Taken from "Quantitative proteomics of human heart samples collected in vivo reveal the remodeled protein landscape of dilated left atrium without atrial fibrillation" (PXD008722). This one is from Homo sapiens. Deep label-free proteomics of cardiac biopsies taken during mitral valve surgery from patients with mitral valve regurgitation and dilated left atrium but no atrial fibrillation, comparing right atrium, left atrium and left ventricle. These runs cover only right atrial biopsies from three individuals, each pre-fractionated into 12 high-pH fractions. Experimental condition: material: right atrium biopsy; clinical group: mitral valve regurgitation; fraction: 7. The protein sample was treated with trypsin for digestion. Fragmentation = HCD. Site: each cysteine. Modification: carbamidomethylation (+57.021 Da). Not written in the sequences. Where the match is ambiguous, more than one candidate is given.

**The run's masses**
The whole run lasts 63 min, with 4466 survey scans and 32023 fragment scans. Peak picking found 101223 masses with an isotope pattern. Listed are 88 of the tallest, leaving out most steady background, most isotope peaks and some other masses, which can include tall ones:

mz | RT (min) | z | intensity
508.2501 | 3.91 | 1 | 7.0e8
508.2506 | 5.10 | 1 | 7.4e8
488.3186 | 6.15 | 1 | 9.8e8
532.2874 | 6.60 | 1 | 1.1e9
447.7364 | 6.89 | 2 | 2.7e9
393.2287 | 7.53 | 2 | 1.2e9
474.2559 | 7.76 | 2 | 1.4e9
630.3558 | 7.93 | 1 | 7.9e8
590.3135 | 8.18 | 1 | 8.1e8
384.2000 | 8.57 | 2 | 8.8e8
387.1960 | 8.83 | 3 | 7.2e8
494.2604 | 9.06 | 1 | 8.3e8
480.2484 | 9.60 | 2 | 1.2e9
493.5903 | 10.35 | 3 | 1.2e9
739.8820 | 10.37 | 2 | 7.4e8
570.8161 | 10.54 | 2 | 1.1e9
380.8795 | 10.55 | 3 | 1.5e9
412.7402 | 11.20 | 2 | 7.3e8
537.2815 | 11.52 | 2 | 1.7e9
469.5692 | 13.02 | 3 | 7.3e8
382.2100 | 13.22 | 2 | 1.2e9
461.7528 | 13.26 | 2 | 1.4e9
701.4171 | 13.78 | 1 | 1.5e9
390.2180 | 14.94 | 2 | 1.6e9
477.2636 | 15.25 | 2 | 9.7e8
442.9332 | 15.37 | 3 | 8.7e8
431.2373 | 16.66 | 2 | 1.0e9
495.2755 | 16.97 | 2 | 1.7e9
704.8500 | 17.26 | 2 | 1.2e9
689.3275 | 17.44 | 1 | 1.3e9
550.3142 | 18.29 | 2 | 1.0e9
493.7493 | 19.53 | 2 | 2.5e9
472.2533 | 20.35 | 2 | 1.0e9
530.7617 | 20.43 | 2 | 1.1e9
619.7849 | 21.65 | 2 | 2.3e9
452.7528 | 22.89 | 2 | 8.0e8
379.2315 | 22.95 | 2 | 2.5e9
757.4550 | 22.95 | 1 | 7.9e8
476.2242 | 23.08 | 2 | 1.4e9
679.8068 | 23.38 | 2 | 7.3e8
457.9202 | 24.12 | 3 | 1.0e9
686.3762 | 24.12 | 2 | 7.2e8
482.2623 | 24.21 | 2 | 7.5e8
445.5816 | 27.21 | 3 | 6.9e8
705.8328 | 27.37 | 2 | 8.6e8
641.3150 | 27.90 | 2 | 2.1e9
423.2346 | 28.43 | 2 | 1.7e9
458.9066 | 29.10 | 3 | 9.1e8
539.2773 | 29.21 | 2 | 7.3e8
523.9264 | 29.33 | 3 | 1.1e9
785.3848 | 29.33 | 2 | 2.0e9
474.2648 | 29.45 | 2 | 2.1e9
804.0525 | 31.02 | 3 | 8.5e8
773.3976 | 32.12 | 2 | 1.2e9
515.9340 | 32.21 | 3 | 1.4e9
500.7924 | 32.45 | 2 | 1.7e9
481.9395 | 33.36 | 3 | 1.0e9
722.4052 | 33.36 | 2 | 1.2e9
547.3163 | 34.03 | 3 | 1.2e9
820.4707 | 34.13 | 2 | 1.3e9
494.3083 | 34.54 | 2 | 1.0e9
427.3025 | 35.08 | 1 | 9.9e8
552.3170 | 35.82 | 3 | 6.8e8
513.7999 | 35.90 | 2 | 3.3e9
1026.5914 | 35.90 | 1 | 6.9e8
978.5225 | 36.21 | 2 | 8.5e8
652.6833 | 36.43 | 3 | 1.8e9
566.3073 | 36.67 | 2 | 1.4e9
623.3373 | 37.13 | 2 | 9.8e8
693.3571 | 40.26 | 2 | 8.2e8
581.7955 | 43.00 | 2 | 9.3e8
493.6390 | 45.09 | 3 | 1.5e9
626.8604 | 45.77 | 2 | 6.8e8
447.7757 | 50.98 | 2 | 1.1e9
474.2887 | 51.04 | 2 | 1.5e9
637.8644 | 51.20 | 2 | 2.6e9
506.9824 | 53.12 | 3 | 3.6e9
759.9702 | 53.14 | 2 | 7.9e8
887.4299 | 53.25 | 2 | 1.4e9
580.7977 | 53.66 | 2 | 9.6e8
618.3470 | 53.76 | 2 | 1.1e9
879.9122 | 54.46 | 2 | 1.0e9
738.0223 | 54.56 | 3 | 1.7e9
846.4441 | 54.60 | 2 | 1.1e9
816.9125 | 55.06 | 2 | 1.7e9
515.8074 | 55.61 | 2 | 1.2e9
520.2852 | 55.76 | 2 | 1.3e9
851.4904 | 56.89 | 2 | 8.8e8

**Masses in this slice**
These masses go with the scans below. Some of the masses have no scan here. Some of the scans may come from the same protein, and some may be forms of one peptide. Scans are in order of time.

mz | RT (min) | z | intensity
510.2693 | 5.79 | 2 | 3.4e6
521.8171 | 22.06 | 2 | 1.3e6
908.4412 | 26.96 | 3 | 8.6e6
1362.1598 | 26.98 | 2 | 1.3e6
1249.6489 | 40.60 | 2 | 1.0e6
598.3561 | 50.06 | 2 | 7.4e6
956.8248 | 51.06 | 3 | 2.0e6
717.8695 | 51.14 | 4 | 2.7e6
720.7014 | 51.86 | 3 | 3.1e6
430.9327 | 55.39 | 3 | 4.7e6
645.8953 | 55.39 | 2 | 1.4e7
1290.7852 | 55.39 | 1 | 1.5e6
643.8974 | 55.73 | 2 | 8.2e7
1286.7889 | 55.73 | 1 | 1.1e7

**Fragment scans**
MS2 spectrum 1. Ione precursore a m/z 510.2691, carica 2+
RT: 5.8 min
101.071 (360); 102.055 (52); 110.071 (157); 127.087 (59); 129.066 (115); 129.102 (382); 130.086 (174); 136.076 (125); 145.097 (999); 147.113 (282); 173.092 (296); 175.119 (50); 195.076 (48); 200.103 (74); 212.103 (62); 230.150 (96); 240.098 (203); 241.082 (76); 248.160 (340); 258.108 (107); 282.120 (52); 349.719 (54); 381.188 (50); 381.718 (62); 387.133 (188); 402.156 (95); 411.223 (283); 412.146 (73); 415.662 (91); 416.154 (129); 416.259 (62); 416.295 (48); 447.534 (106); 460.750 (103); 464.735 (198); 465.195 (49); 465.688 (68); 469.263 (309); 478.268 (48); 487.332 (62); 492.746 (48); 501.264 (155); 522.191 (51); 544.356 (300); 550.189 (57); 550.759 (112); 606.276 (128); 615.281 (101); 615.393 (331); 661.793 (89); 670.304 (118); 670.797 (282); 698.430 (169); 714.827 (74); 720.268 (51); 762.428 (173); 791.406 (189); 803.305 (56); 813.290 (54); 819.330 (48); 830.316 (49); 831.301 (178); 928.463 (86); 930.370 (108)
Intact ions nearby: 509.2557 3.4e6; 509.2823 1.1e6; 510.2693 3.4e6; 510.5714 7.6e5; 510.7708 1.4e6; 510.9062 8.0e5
Candidate peptides:
1. EQM(ox)AGALRK (confidence 99%)
From: KN motif and ankyrin repeat domain-containing protein 2 (KANK2, Q63ZY3)
Interpreted peaks: 101.071 [imm Q], 102.055 [a1+], 129.102 [y1-H2O+], 130.086 [y1-NH3+], 147.113 [y1+], 200.103 [int AGA], 240.098 [b2-H2O+], 241.082 [b2-NH3+], 258.108 [b2+], 349.719 [y7-CH4SO++], 381.718 [y7++], 387.133 [b3-H2O+], 416.295 [y3+], 478.268 [precursor-CH4SO++], 487.332 [y4+], 501.264 [precursor-H2O++], 544.356 [y5+], 615.393 [y6+], 698.430 [y7-CH4SO+], 762.428 [y7+]

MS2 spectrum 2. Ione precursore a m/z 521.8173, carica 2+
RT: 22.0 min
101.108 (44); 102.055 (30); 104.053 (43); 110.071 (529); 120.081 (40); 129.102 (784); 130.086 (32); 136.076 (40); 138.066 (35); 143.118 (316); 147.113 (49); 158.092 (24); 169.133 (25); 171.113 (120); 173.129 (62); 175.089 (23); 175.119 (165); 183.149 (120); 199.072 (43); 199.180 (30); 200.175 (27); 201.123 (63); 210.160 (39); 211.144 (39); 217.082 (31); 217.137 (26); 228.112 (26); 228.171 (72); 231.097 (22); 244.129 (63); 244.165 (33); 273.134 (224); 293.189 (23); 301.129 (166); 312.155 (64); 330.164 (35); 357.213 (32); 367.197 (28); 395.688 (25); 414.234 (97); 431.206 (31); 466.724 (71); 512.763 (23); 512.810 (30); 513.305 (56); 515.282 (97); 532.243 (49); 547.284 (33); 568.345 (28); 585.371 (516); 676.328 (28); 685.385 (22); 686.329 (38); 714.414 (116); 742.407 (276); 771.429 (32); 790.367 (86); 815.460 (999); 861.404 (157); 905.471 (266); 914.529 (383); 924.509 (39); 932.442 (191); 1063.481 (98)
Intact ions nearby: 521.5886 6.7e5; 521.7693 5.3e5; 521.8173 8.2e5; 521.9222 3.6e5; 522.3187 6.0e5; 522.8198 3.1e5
Candidate peptides:
1. KVTEPSILR (confidence 99%)
From: Kinesin-like protein KIF1A (KIF1A, Q12756)
Interpreted peaks: 101.108 [a1+], 102.055 [imm E], 158.092 [y1-NH3+], 175.119 [y1+], 200.175 [a2+], 210.160 [b2-H2O+], 211.144 [b2-NH3+], 228.171 [b2+], 293.189 [y5++], 312.155 [int VTE-H2O], 330.164 [int VTE], 512.810 [precursor-H2O++], 513.305 [precursor-NH3++], 568.345 [y5-NH3+], 585.371 [y5+], 714.414 [y6+], 815.460 [y7+], 914.529 [y8+]

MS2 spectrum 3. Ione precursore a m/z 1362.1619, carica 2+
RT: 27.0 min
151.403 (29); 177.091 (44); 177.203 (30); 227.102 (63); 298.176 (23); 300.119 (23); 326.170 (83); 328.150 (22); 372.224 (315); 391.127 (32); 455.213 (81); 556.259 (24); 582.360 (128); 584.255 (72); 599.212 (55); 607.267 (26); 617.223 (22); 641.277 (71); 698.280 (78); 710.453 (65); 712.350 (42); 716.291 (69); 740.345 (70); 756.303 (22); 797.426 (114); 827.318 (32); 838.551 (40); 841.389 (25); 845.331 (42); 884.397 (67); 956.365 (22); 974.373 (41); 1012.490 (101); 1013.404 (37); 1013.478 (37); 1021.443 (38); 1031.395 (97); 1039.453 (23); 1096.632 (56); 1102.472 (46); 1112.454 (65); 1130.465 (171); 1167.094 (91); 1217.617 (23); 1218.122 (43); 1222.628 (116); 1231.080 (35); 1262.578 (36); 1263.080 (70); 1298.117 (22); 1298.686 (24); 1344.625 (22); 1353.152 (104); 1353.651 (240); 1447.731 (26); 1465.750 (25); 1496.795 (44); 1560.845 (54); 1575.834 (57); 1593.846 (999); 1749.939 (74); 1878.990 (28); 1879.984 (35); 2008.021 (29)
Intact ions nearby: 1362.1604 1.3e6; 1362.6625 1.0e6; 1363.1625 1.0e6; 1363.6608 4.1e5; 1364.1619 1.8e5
Candidate peptides:
1. ECTPEVEEGVPPTSDEEKKPIPGAK (confidence 99%)
From: Small muscular protein (SMPX, Q9UHP9)
Interpreted peaks: 227.102 [int PE], 326.170 [int PEV], 328.150 [int TPE], 372.224 [y4+], 391.127 [b3+], 455.213 [int PEVE], 582.360 [y6+], 584.255 [int PEVEE], 599.212 [b5-H2O+], 617.223 [b5+], 641.277 [int PEVEEG], 698.280 [b6-H2O+], 710.453 [y7+], 716.291 [b6+], 797.426 [y15++], 827.318 [b7-H2O+], 838.551 [y8+], 845.331 [b7+], 956.365 [b8-H2O+], 974.373 [b8+], 1031.395 [b9+], 1096.632 [y10+], 1102.472 [a10+], 1112.454 [b10-H2O+], 1130.465 [b10+], 1167.094 [y22++], 1217.617 [y23++], 1218.122 [y23++ isotope], 1298.686 [y12+], 1353.152 [precursor-H2O++], 1353.651 [precursor-NH3++], 1496.795 [y14+], 1575.834 [y15-H2O+], 1593.846 [y15+], 1749.939 [y17+], 1878.990 [y18+], 1879.984 [y18+ isotope], 2008.021 [y19+]

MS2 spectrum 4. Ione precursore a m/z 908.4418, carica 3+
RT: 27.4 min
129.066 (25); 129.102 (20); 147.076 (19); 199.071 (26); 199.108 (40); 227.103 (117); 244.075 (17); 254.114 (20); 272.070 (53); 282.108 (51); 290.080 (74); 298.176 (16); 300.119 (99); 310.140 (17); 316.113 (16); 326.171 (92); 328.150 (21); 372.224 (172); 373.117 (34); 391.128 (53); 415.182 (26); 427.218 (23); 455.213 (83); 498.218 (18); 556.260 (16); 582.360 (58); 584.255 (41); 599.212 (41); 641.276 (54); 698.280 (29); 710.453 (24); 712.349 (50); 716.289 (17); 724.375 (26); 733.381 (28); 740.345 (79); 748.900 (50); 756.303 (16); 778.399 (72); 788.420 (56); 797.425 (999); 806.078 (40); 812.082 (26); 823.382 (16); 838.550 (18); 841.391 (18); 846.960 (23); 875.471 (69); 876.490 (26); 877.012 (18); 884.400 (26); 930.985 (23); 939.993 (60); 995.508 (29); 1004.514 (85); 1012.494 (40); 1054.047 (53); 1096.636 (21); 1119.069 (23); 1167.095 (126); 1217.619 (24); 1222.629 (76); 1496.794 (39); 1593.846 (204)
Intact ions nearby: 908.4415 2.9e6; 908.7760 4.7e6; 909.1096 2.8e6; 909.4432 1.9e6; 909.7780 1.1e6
Same neutral mass as scan 3, in a different charge state and at about the same time. The peaks in common include scan 3's y7+, y8+, y10+, y14+, y15+, y15++, y22++ and y23++.
Candidate peptides:
1. ECTPEVEEGVPPTSDEEKKPIPGAK (confidence 99%)
From: Small muscular protein (SMPX, Q9UHP9)
Interpreted peaks: 129.066 [int GA], 129.102 [y1-H2O+], 199.108 [int TP], 227.103 [int PE], 272.070 [b2-H2O+], 290.080 [b2+], 310.140 [int TPE-H2O], 316.113 [int EEG], 326.171 [int PEV], 328.150 [int TPE], 372.224 [y4+], 373.117 [b3-H2O+], 391.128 [b3+], 415.182 [int VEEG], 427.218 [int TPEV], 455.213 [int PEVE], 498.218 [int PPTSD], 582.360 [y6+], 584.255 [int PEVEE], 599.212 [b5-H2O+], 641.276 [int PEVEEG], 698.280 [b6-H2O+], 710.453 [y7+], 716.289 [b6+], 748.900 [y14++], 778.399 [y22+++], 788.420 [y15-H2O++], 797.425 [y15++], 812.082 [y23+++], 838.550 [y8+], 846.960 [y16++], 875.471 [y17++], 930.985 [y18-H2O++], 939.993 [y18++], 995.508 [y19-H2O++], 1004.514 [y19++], 1054.047 [y20++], 1096.636 [y10+], 1167.095 [y22++], 1217.619 [y23++], 1496.794 [y14+], 1593.846 [y15+]

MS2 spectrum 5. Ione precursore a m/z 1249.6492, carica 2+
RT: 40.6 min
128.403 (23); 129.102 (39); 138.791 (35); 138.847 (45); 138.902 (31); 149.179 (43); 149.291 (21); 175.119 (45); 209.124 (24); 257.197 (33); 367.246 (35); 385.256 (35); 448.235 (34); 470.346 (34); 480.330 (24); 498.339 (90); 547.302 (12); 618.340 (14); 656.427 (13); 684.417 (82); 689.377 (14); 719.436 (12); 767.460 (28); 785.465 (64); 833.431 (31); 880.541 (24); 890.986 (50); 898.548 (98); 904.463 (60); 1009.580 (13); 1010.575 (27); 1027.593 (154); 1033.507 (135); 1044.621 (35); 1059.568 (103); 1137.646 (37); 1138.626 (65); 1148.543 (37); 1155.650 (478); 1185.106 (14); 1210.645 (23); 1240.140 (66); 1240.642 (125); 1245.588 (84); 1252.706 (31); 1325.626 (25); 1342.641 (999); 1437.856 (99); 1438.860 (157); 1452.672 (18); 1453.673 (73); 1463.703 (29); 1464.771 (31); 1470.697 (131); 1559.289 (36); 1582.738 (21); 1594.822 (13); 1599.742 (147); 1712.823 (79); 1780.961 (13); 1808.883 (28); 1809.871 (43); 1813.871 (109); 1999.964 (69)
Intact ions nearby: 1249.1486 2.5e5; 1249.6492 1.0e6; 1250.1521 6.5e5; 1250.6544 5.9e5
Candidate peptides:
1. KKQIWTLEQPPDEAGSAAVCLR picked at isotope +1 (confidence 99%)
From: Fascin (FSCN1, Q16658)
Interpreted peaks: 175.119 [y1+], 257.197 [b2+], 367.246 [b3-H2O+], 385.256 [b3+], 448.235 [y3+], 470.346 [a4+], 480.330 [b4-H2O+], 498.339 [b4+], 547.302 [y4+], 618.340 [y5+], 656.427 [a5+], 684.417 [b5+], 689.377 [y6+], 767.460 [b6-H2O+], 785.465 [b6+], 833.431 [y8+], 880.541 [b7-H2O+], 898.548 [b7+], 904.463 [y9+], 1009.580 [b8-H2O+], 1010.575 [b8-NH3+], 1027.593 [b8+], 1033.507 [y10+], 1137.646 [b9-H2O+], 1138.626 [b9-NH3+], 1148.543 [y11+], 1155.650 [b9+], 1185.106 [y21++], 1240.140 [precursor-H2O++], 1240.642 [precursor-NH3++], 1245.588 [y12+], 1252.706 [b10+], 1325.626 [y13-NH3+], 1342.641 [y13+], 1452.672 [y14-H2O+], 1453.673 [y14-NH3+], 1464.771 [b12+], 1470.697 [y14+], 1599.742 [y15+], 1712.823 [y16+], 1813.871 [y17+], 1999.964 [y18+]

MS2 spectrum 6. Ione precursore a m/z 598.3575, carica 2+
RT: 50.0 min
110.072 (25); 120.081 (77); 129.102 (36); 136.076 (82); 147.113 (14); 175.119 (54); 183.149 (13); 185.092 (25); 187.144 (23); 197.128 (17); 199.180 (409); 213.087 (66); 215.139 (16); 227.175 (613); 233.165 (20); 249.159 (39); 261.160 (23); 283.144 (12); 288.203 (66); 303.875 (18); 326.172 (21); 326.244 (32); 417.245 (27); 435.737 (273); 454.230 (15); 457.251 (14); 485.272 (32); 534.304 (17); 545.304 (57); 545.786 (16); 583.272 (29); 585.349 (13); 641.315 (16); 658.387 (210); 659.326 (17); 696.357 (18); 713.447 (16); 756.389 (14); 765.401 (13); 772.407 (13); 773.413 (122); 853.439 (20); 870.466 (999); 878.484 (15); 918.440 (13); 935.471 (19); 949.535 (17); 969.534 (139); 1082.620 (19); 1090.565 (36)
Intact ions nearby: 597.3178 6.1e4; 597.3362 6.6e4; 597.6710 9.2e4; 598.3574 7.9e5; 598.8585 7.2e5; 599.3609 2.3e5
Candidate peptides:
1. LLVPDIQEIR (confidence 99%)
From: Kinesin-like protein KIF1A (KIF1A, Q12756)
Interpreted peaks: 175.119 [y1+], 185.092 [int PD-CO], 197.128 [int VP], 199.180 [a2+], 213.087 [int PD], 227.175 [b2+], 288.203 [y2+], 326.172 [int PDI], 326.244 [b3+], 417.245 [y3+], 435.737 [y7++], 454.230 [int PDIQ], 485.272 [y8++], 545.304 [y4+], 583.272 [int PDIQE], 658.387 [y5+], 696.357 [int PDIQEI], 756.389 [y6-NH3+], 773.413 [y6+], 853.439 [y7-NH3+], 870.466 [y7+], 969.534 [y8+], 1082.620 [y9+]

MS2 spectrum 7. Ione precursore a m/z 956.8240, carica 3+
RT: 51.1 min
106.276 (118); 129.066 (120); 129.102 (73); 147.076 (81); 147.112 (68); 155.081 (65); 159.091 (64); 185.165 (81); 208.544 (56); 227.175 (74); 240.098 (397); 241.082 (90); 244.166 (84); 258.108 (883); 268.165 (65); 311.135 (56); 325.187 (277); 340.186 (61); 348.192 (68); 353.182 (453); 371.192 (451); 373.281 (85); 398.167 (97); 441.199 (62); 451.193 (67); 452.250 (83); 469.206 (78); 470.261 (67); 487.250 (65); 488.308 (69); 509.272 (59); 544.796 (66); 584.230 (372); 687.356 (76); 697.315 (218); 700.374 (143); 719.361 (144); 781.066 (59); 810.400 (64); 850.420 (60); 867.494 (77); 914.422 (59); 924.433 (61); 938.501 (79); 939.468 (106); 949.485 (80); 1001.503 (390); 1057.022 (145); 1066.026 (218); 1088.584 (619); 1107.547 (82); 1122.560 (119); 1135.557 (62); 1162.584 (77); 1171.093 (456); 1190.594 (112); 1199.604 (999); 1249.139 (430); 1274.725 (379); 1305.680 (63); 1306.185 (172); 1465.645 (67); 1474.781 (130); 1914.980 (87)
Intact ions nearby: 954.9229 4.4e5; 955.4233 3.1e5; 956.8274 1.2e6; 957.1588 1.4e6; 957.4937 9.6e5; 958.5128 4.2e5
Candidate peptides:
1. EQIVGPLESPVEDSLWPYKGRPENK picked at isotope +1 (confidence 99%)
From: Deoxynucleoside triphosphate triphosphohydrolase SAMHD1 (SAMHD1, Q9Y3Z3)
Interpreted peaks: 129.102 [y1-H2O+], 147.112 [y1+], 155.081 [int GP], 159.091 [imm W], 240.098 [b2-H2O+], 241.082 [b2-NH3+], 258.108 [b2+], 268.165 [int GPL], 340.186 [int PLE], 353.182 [b3-H2O+], 371.192 [b3+], 441.199 [int PVED], 452.250 [b4-H2O+], 470.261 [b4+], 487.250 [y4+], 509.272 [b5-H2O+], 544.796 [y9++], 700.374 [y6+], 1001.503 [y17++], 1057.022 [y18-H2O++], 1066.026 [y18++], 1088.584 [y9+], 1122.560 [y19++], 1162.584 [y20-NH3++], 1171.093 [y20++], 1190.594 [y21-H2O++], 1199.604 [y21++], 1249.139 [y22++], 1305.680 [y23++], 1306.185 [y23++ isotope], 1474.781 [y12+], 1914.980 [y16+]

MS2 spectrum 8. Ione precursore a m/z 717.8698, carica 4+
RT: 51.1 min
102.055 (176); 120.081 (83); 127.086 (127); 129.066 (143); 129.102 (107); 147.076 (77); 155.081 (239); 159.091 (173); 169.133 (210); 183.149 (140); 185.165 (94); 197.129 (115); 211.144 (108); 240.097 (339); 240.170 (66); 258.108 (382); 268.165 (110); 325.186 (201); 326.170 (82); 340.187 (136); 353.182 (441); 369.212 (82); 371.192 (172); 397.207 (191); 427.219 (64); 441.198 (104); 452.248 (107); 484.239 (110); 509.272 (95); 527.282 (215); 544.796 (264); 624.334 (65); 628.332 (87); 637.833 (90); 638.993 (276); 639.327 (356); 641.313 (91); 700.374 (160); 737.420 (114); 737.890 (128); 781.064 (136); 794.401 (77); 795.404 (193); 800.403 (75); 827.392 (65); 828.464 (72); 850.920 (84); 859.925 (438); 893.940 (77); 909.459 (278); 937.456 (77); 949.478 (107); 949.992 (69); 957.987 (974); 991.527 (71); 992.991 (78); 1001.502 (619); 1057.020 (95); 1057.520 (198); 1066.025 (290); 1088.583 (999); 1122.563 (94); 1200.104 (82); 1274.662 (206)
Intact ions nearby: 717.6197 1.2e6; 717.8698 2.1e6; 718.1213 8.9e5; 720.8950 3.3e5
Candidate peptides:
1. EQIVGPLESPVEDSLWPYKGRPENK picked at isotope +1 (confidence 99%)
From: Deoxynucleoside triphosphate triphosphohydrolase SAMHD1 (SAMHD1, Q9Y3Z3)
Interpreted peaks: 102.055 [a1+], 127.086 [int GP-CO], 129.102 [y1-H2O+], 155.081 [int GP], 159.091 [imm W], 169.133 [int PV-CO], 183.149 [int PL-CO], 197.129 [int PV], 211.144 [int PL], 240.097 [b2-H2O+], 258.108 [b2+], 268.165 [int GPL], 326.170 [int PVE], 340.187 [int PLE], 353.182 [b3-H2O+], 371.192 [b3+], 397.207 [int GPLE], 427.219 [int PLES], 441.198 [int PVED], 452.248 [b4-H2O+], 509.272 [b5-H2O+], 527.282 [b5+], 544.796 [y9++], 624.334 [b6+], 637.833 [y10++], 638.993 [y16+++], 639.327 [y16+++ isotope], 641.313 [int PVEDSL], 700.374 [y6+], 737.420 [b7+], 737.890 [y12++], 781.064 [y20+++], 794.401 [b21+++], 795.404 [y13++], 828.464 [y7+], 850.920 [y14-H2O++], 859.925 [y14++], 909.459 [y15++], 949.478 [y16-NH3++], 957.987 [y16++], 991.527 [y8+], 992.991 [y17-NH3++], 1001.502 [y17++], 1057.020 [y18-H2O++], 1057.520 [y18-NH3++], 1066.025 [y18++], 1088.583 [y9+], 1122.563 [y19++], 1274.662 [y10+]

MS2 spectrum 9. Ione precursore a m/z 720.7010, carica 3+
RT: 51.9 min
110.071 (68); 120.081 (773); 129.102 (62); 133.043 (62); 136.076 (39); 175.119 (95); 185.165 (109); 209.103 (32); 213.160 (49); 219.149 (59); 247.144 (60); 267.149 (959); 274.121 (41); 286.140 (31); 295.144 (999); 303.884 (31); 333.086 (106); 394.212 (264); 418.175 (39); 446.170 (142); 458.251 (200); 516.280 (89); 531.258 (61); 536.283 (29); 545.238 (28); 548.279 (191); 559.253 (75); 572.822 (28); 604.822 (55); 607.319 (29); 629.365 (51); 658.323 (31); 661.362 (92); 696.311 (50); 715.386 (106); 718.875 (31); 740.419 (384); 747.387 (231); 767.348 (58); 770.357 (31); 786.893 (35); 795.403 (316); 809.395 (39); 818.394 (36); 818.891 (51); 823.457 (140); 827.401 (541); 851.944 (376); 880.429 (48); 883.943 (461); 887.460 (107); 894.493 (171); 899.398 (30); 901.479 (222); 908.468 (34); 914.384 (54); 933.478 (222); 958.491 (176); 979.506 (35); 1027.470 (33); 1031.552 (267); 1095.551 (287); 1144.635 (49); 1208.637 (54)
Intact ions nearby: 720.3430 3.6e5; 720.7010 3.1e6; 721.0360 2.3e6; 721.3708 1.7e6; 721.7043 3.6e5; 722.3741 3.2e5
Candidate peptides:
1. FFVLCGDLIHAM(ox)PGKPWR (confidence 99%)
From: Serine/threonine-protein phosphatase CPPED1 (CPPED1, Q9BRF8)
Interpreted peaks: 110.071 [imm H], 120.081 [imm F], 133.043 [imm C(cam)], 175.119 [y1+], 185.165 [int VL-CO], 209.103 [int HA], 213.160 [int VL], 219.149 [int FV-CO], 247.144 [int FV], 267.149 [a2+], 274.121 [int LC], 286.140 [int GDL], 295.144 [b2+], 333.086 [int CGD], 394.212 [b3+], 446.170 [int LCGD], 458.251 [y3+], 516.280 [y9-CH4SO++], 548.279 [y9++], 572.822 [y10-CH4SO++], 604.822 [y10++], 629.365 [y11-CH4SO++], 661.362 [y11++], 715.386 [y13-CH4SO++], 718.875 [y12++], 740.419 [y6+], 747.387 [y13++], 795.403 [y14-CH4SO++], 818.394 [y14-H2O++], 818.891 [y14-NH3++], 823.457 [y7-CH4SO+], 827.401 [y14++], 851.944 [y15-CH4SO++], 883.943 [y15++], 887.460 [y7+], 894.493 [y8-CH4SO+], 901.479 [y16-CH4SO++], 933.478 [y16++], 958.491 [y8+], 1031.552 [y9-CH4SO+], 1095.551 [y9+], 1144.635 [y10-CH4SO+], 1208.637 [y10+]

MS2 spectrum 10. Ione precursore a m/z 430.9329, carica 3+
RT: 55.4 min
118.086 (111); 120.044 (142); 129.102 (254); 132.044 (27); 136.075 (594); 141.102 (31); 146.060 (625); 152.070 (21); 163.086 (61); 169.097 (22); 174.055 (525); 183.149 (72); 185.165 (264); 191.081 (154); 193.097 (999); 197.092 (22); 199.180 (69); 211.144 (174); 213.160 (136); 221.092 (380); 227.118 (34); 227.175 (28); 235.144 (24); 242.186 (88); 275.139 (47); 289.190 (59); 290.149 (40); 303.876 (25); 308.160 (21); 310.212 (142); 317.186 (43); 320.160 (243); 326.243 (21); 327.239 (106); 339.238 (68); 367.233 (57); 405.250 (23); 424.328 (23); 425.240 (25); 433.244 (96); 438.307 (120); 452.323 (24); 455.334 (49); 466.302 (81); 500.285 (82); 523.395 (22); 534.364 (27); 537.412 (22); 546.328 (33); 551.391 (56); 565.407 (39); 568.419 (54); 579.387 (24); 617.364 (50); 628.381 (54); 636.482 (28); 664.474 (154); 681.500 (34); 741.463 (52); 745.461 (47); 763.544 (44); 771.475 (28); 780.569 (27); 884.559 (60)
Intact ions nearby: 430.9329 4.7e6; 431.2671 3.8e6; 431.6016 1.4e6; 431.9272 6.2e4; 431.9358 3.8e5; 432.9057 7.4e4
Candidate peptides:
1. GYVIIKPLVW(kyn)V (confidence 90%)
From: Serum amyloid P-component (APCS, P02743)
Interpreted peaks: 118.086 [y1+], 136.075 [imm Y], 193.097 [a2+], 221.092 [b2+], 290.149 [y2-H2O+], 308.160 [y2+], 310.212 [int PLV], 320.160 [b3+], 326.243 [int VII], 339.238 [int IKP], 405.250 [a4+], 433.244 [b4+], 438.307 [int KPLV], 452.323 [int IIKP], 500.285 [int PLVW(kyn)], 546.328 [b5+], 617.364 [y5+], 745.461 [y6+], 771.475 [b7+], 884.559 [b8+]

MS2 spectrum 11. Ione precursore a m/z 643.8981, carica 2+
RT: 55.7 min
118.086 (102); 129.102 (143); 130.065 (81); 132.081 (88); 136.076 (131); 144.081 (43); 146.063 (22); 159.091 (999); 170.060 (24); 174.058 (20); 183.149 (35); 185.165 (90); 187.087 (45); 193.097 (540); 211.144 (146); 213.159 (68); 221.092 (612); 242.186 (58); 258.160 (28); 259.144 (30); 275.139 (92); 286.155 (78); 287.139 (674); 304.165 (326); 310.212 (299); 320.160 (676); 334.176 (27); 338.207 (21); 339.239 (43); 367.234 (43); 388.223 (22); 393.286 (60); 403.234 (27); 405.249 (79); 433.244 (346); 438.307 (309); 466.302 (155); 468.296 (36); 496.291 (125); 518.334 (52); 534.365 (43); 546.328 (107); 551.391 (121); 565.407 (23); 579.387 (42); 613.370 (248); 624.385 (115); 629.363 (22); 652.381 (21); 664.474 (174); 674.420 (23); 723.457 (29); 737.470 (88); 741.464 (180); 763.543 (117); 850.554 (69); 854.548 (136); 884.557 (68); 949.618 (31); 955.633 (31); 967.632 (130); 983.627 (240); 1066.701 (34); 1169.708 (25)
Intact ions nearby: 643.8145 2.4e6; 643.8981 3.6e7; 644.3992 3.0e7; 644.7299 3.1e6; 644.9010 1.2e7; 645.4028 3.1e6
Against scan 10, the neutral mass is about 4.00 Da lighter. Recurring here: that scan's b2+, b3+, b4+, b5+, b8+ and y1+. Shifted by that mass: that scan's y2+ to 304.165, y5+ to 613.370, y6+ to 741.464.
Candidate peptides:
1. GYVIIKPLVWV (confidence 99%)
From: Serum amyloid P-component (APCS, P02743)
Interpreted peaks: 118.086 [y1+], 136.076 [imm Y], 159.091 [imm W], 183.149 [int PL-CO], 185.165 [int VI-CO], 193.097 [a2+], 211.144 [int PL], 213.159 [int VI], 221.092 [b2+], 242.186 [int IK], 286.155 [y2-H2O+], 304.165 [y2+], 310.212 [int PLV], 320.160 [b3+], 339.239 [int IKP], 403.234 [y3+], 405.249 [a4+], 433.244 [b4+], 438.307 [int KPLV], 496.291 [int PLVW], 518.334 [a5+], 546.328 [b5+], 613.370 [y5+], 674.420 [b6+], 741.464 [y6+], 854.548 [y7+], 884.557 [b8+], 955.633 [a9+], 967.632 [y8+], 983.627 [b9+], 1066.701 [y9+], 1169.708 [b10+]

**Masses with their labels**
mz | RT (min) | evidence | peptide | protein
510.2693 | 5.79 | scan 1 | EQM(ox)AGALRK | KANK2
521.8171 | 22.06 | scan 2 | KVTEPSILR | KIF1A
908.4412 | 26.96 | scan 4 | ECTPEVEEGVPPTSDEEKKPIPGAK | SMPX
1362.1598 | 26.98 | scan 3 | ECTPEVEEGVPPTSDEEKKPIPGAK | SMPX
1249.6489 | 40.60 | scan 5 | KKQIWTLEQPPDEAGSAAVCLR picked at isotope +1 | FSCN1
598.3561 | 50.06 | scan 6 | LLVPDIQEIR | KIF1A
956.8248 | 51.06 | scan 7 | EQIVGPLESPVEDSLWPYKGRPENK picked at isotope +1 | SAMHD1
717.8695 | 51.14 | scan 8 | EQIVGPLESPVEDSLWPYKGRPENK picked at isotope +1 | SAMHD1
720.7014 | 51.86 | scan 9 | FFVLCGDLIHAM(ox)PGKPWR | CPPED1
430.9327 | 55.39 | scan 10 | GYVIIKPLVW(kyn)V | APCS
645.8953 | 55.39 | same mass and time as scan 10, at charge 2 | GYVIIKPLVW(kyn)V | APCS
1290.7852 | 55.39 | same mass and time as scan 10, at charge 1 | GYVIIKPLVW(kyn)V | APCS
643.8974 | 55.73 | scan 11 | GYVIIKPLVWV | APCS
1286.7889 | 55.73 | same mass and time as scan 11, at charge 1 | GYVIIKPLVWV | APCS

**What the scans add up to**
- Scans 2 and 6: 2 peptides of Kinesin-like protein KIF1A (KIF1A, Q12756). These scans cover residues 571-579 and 1562-1571 of its 1690 residues.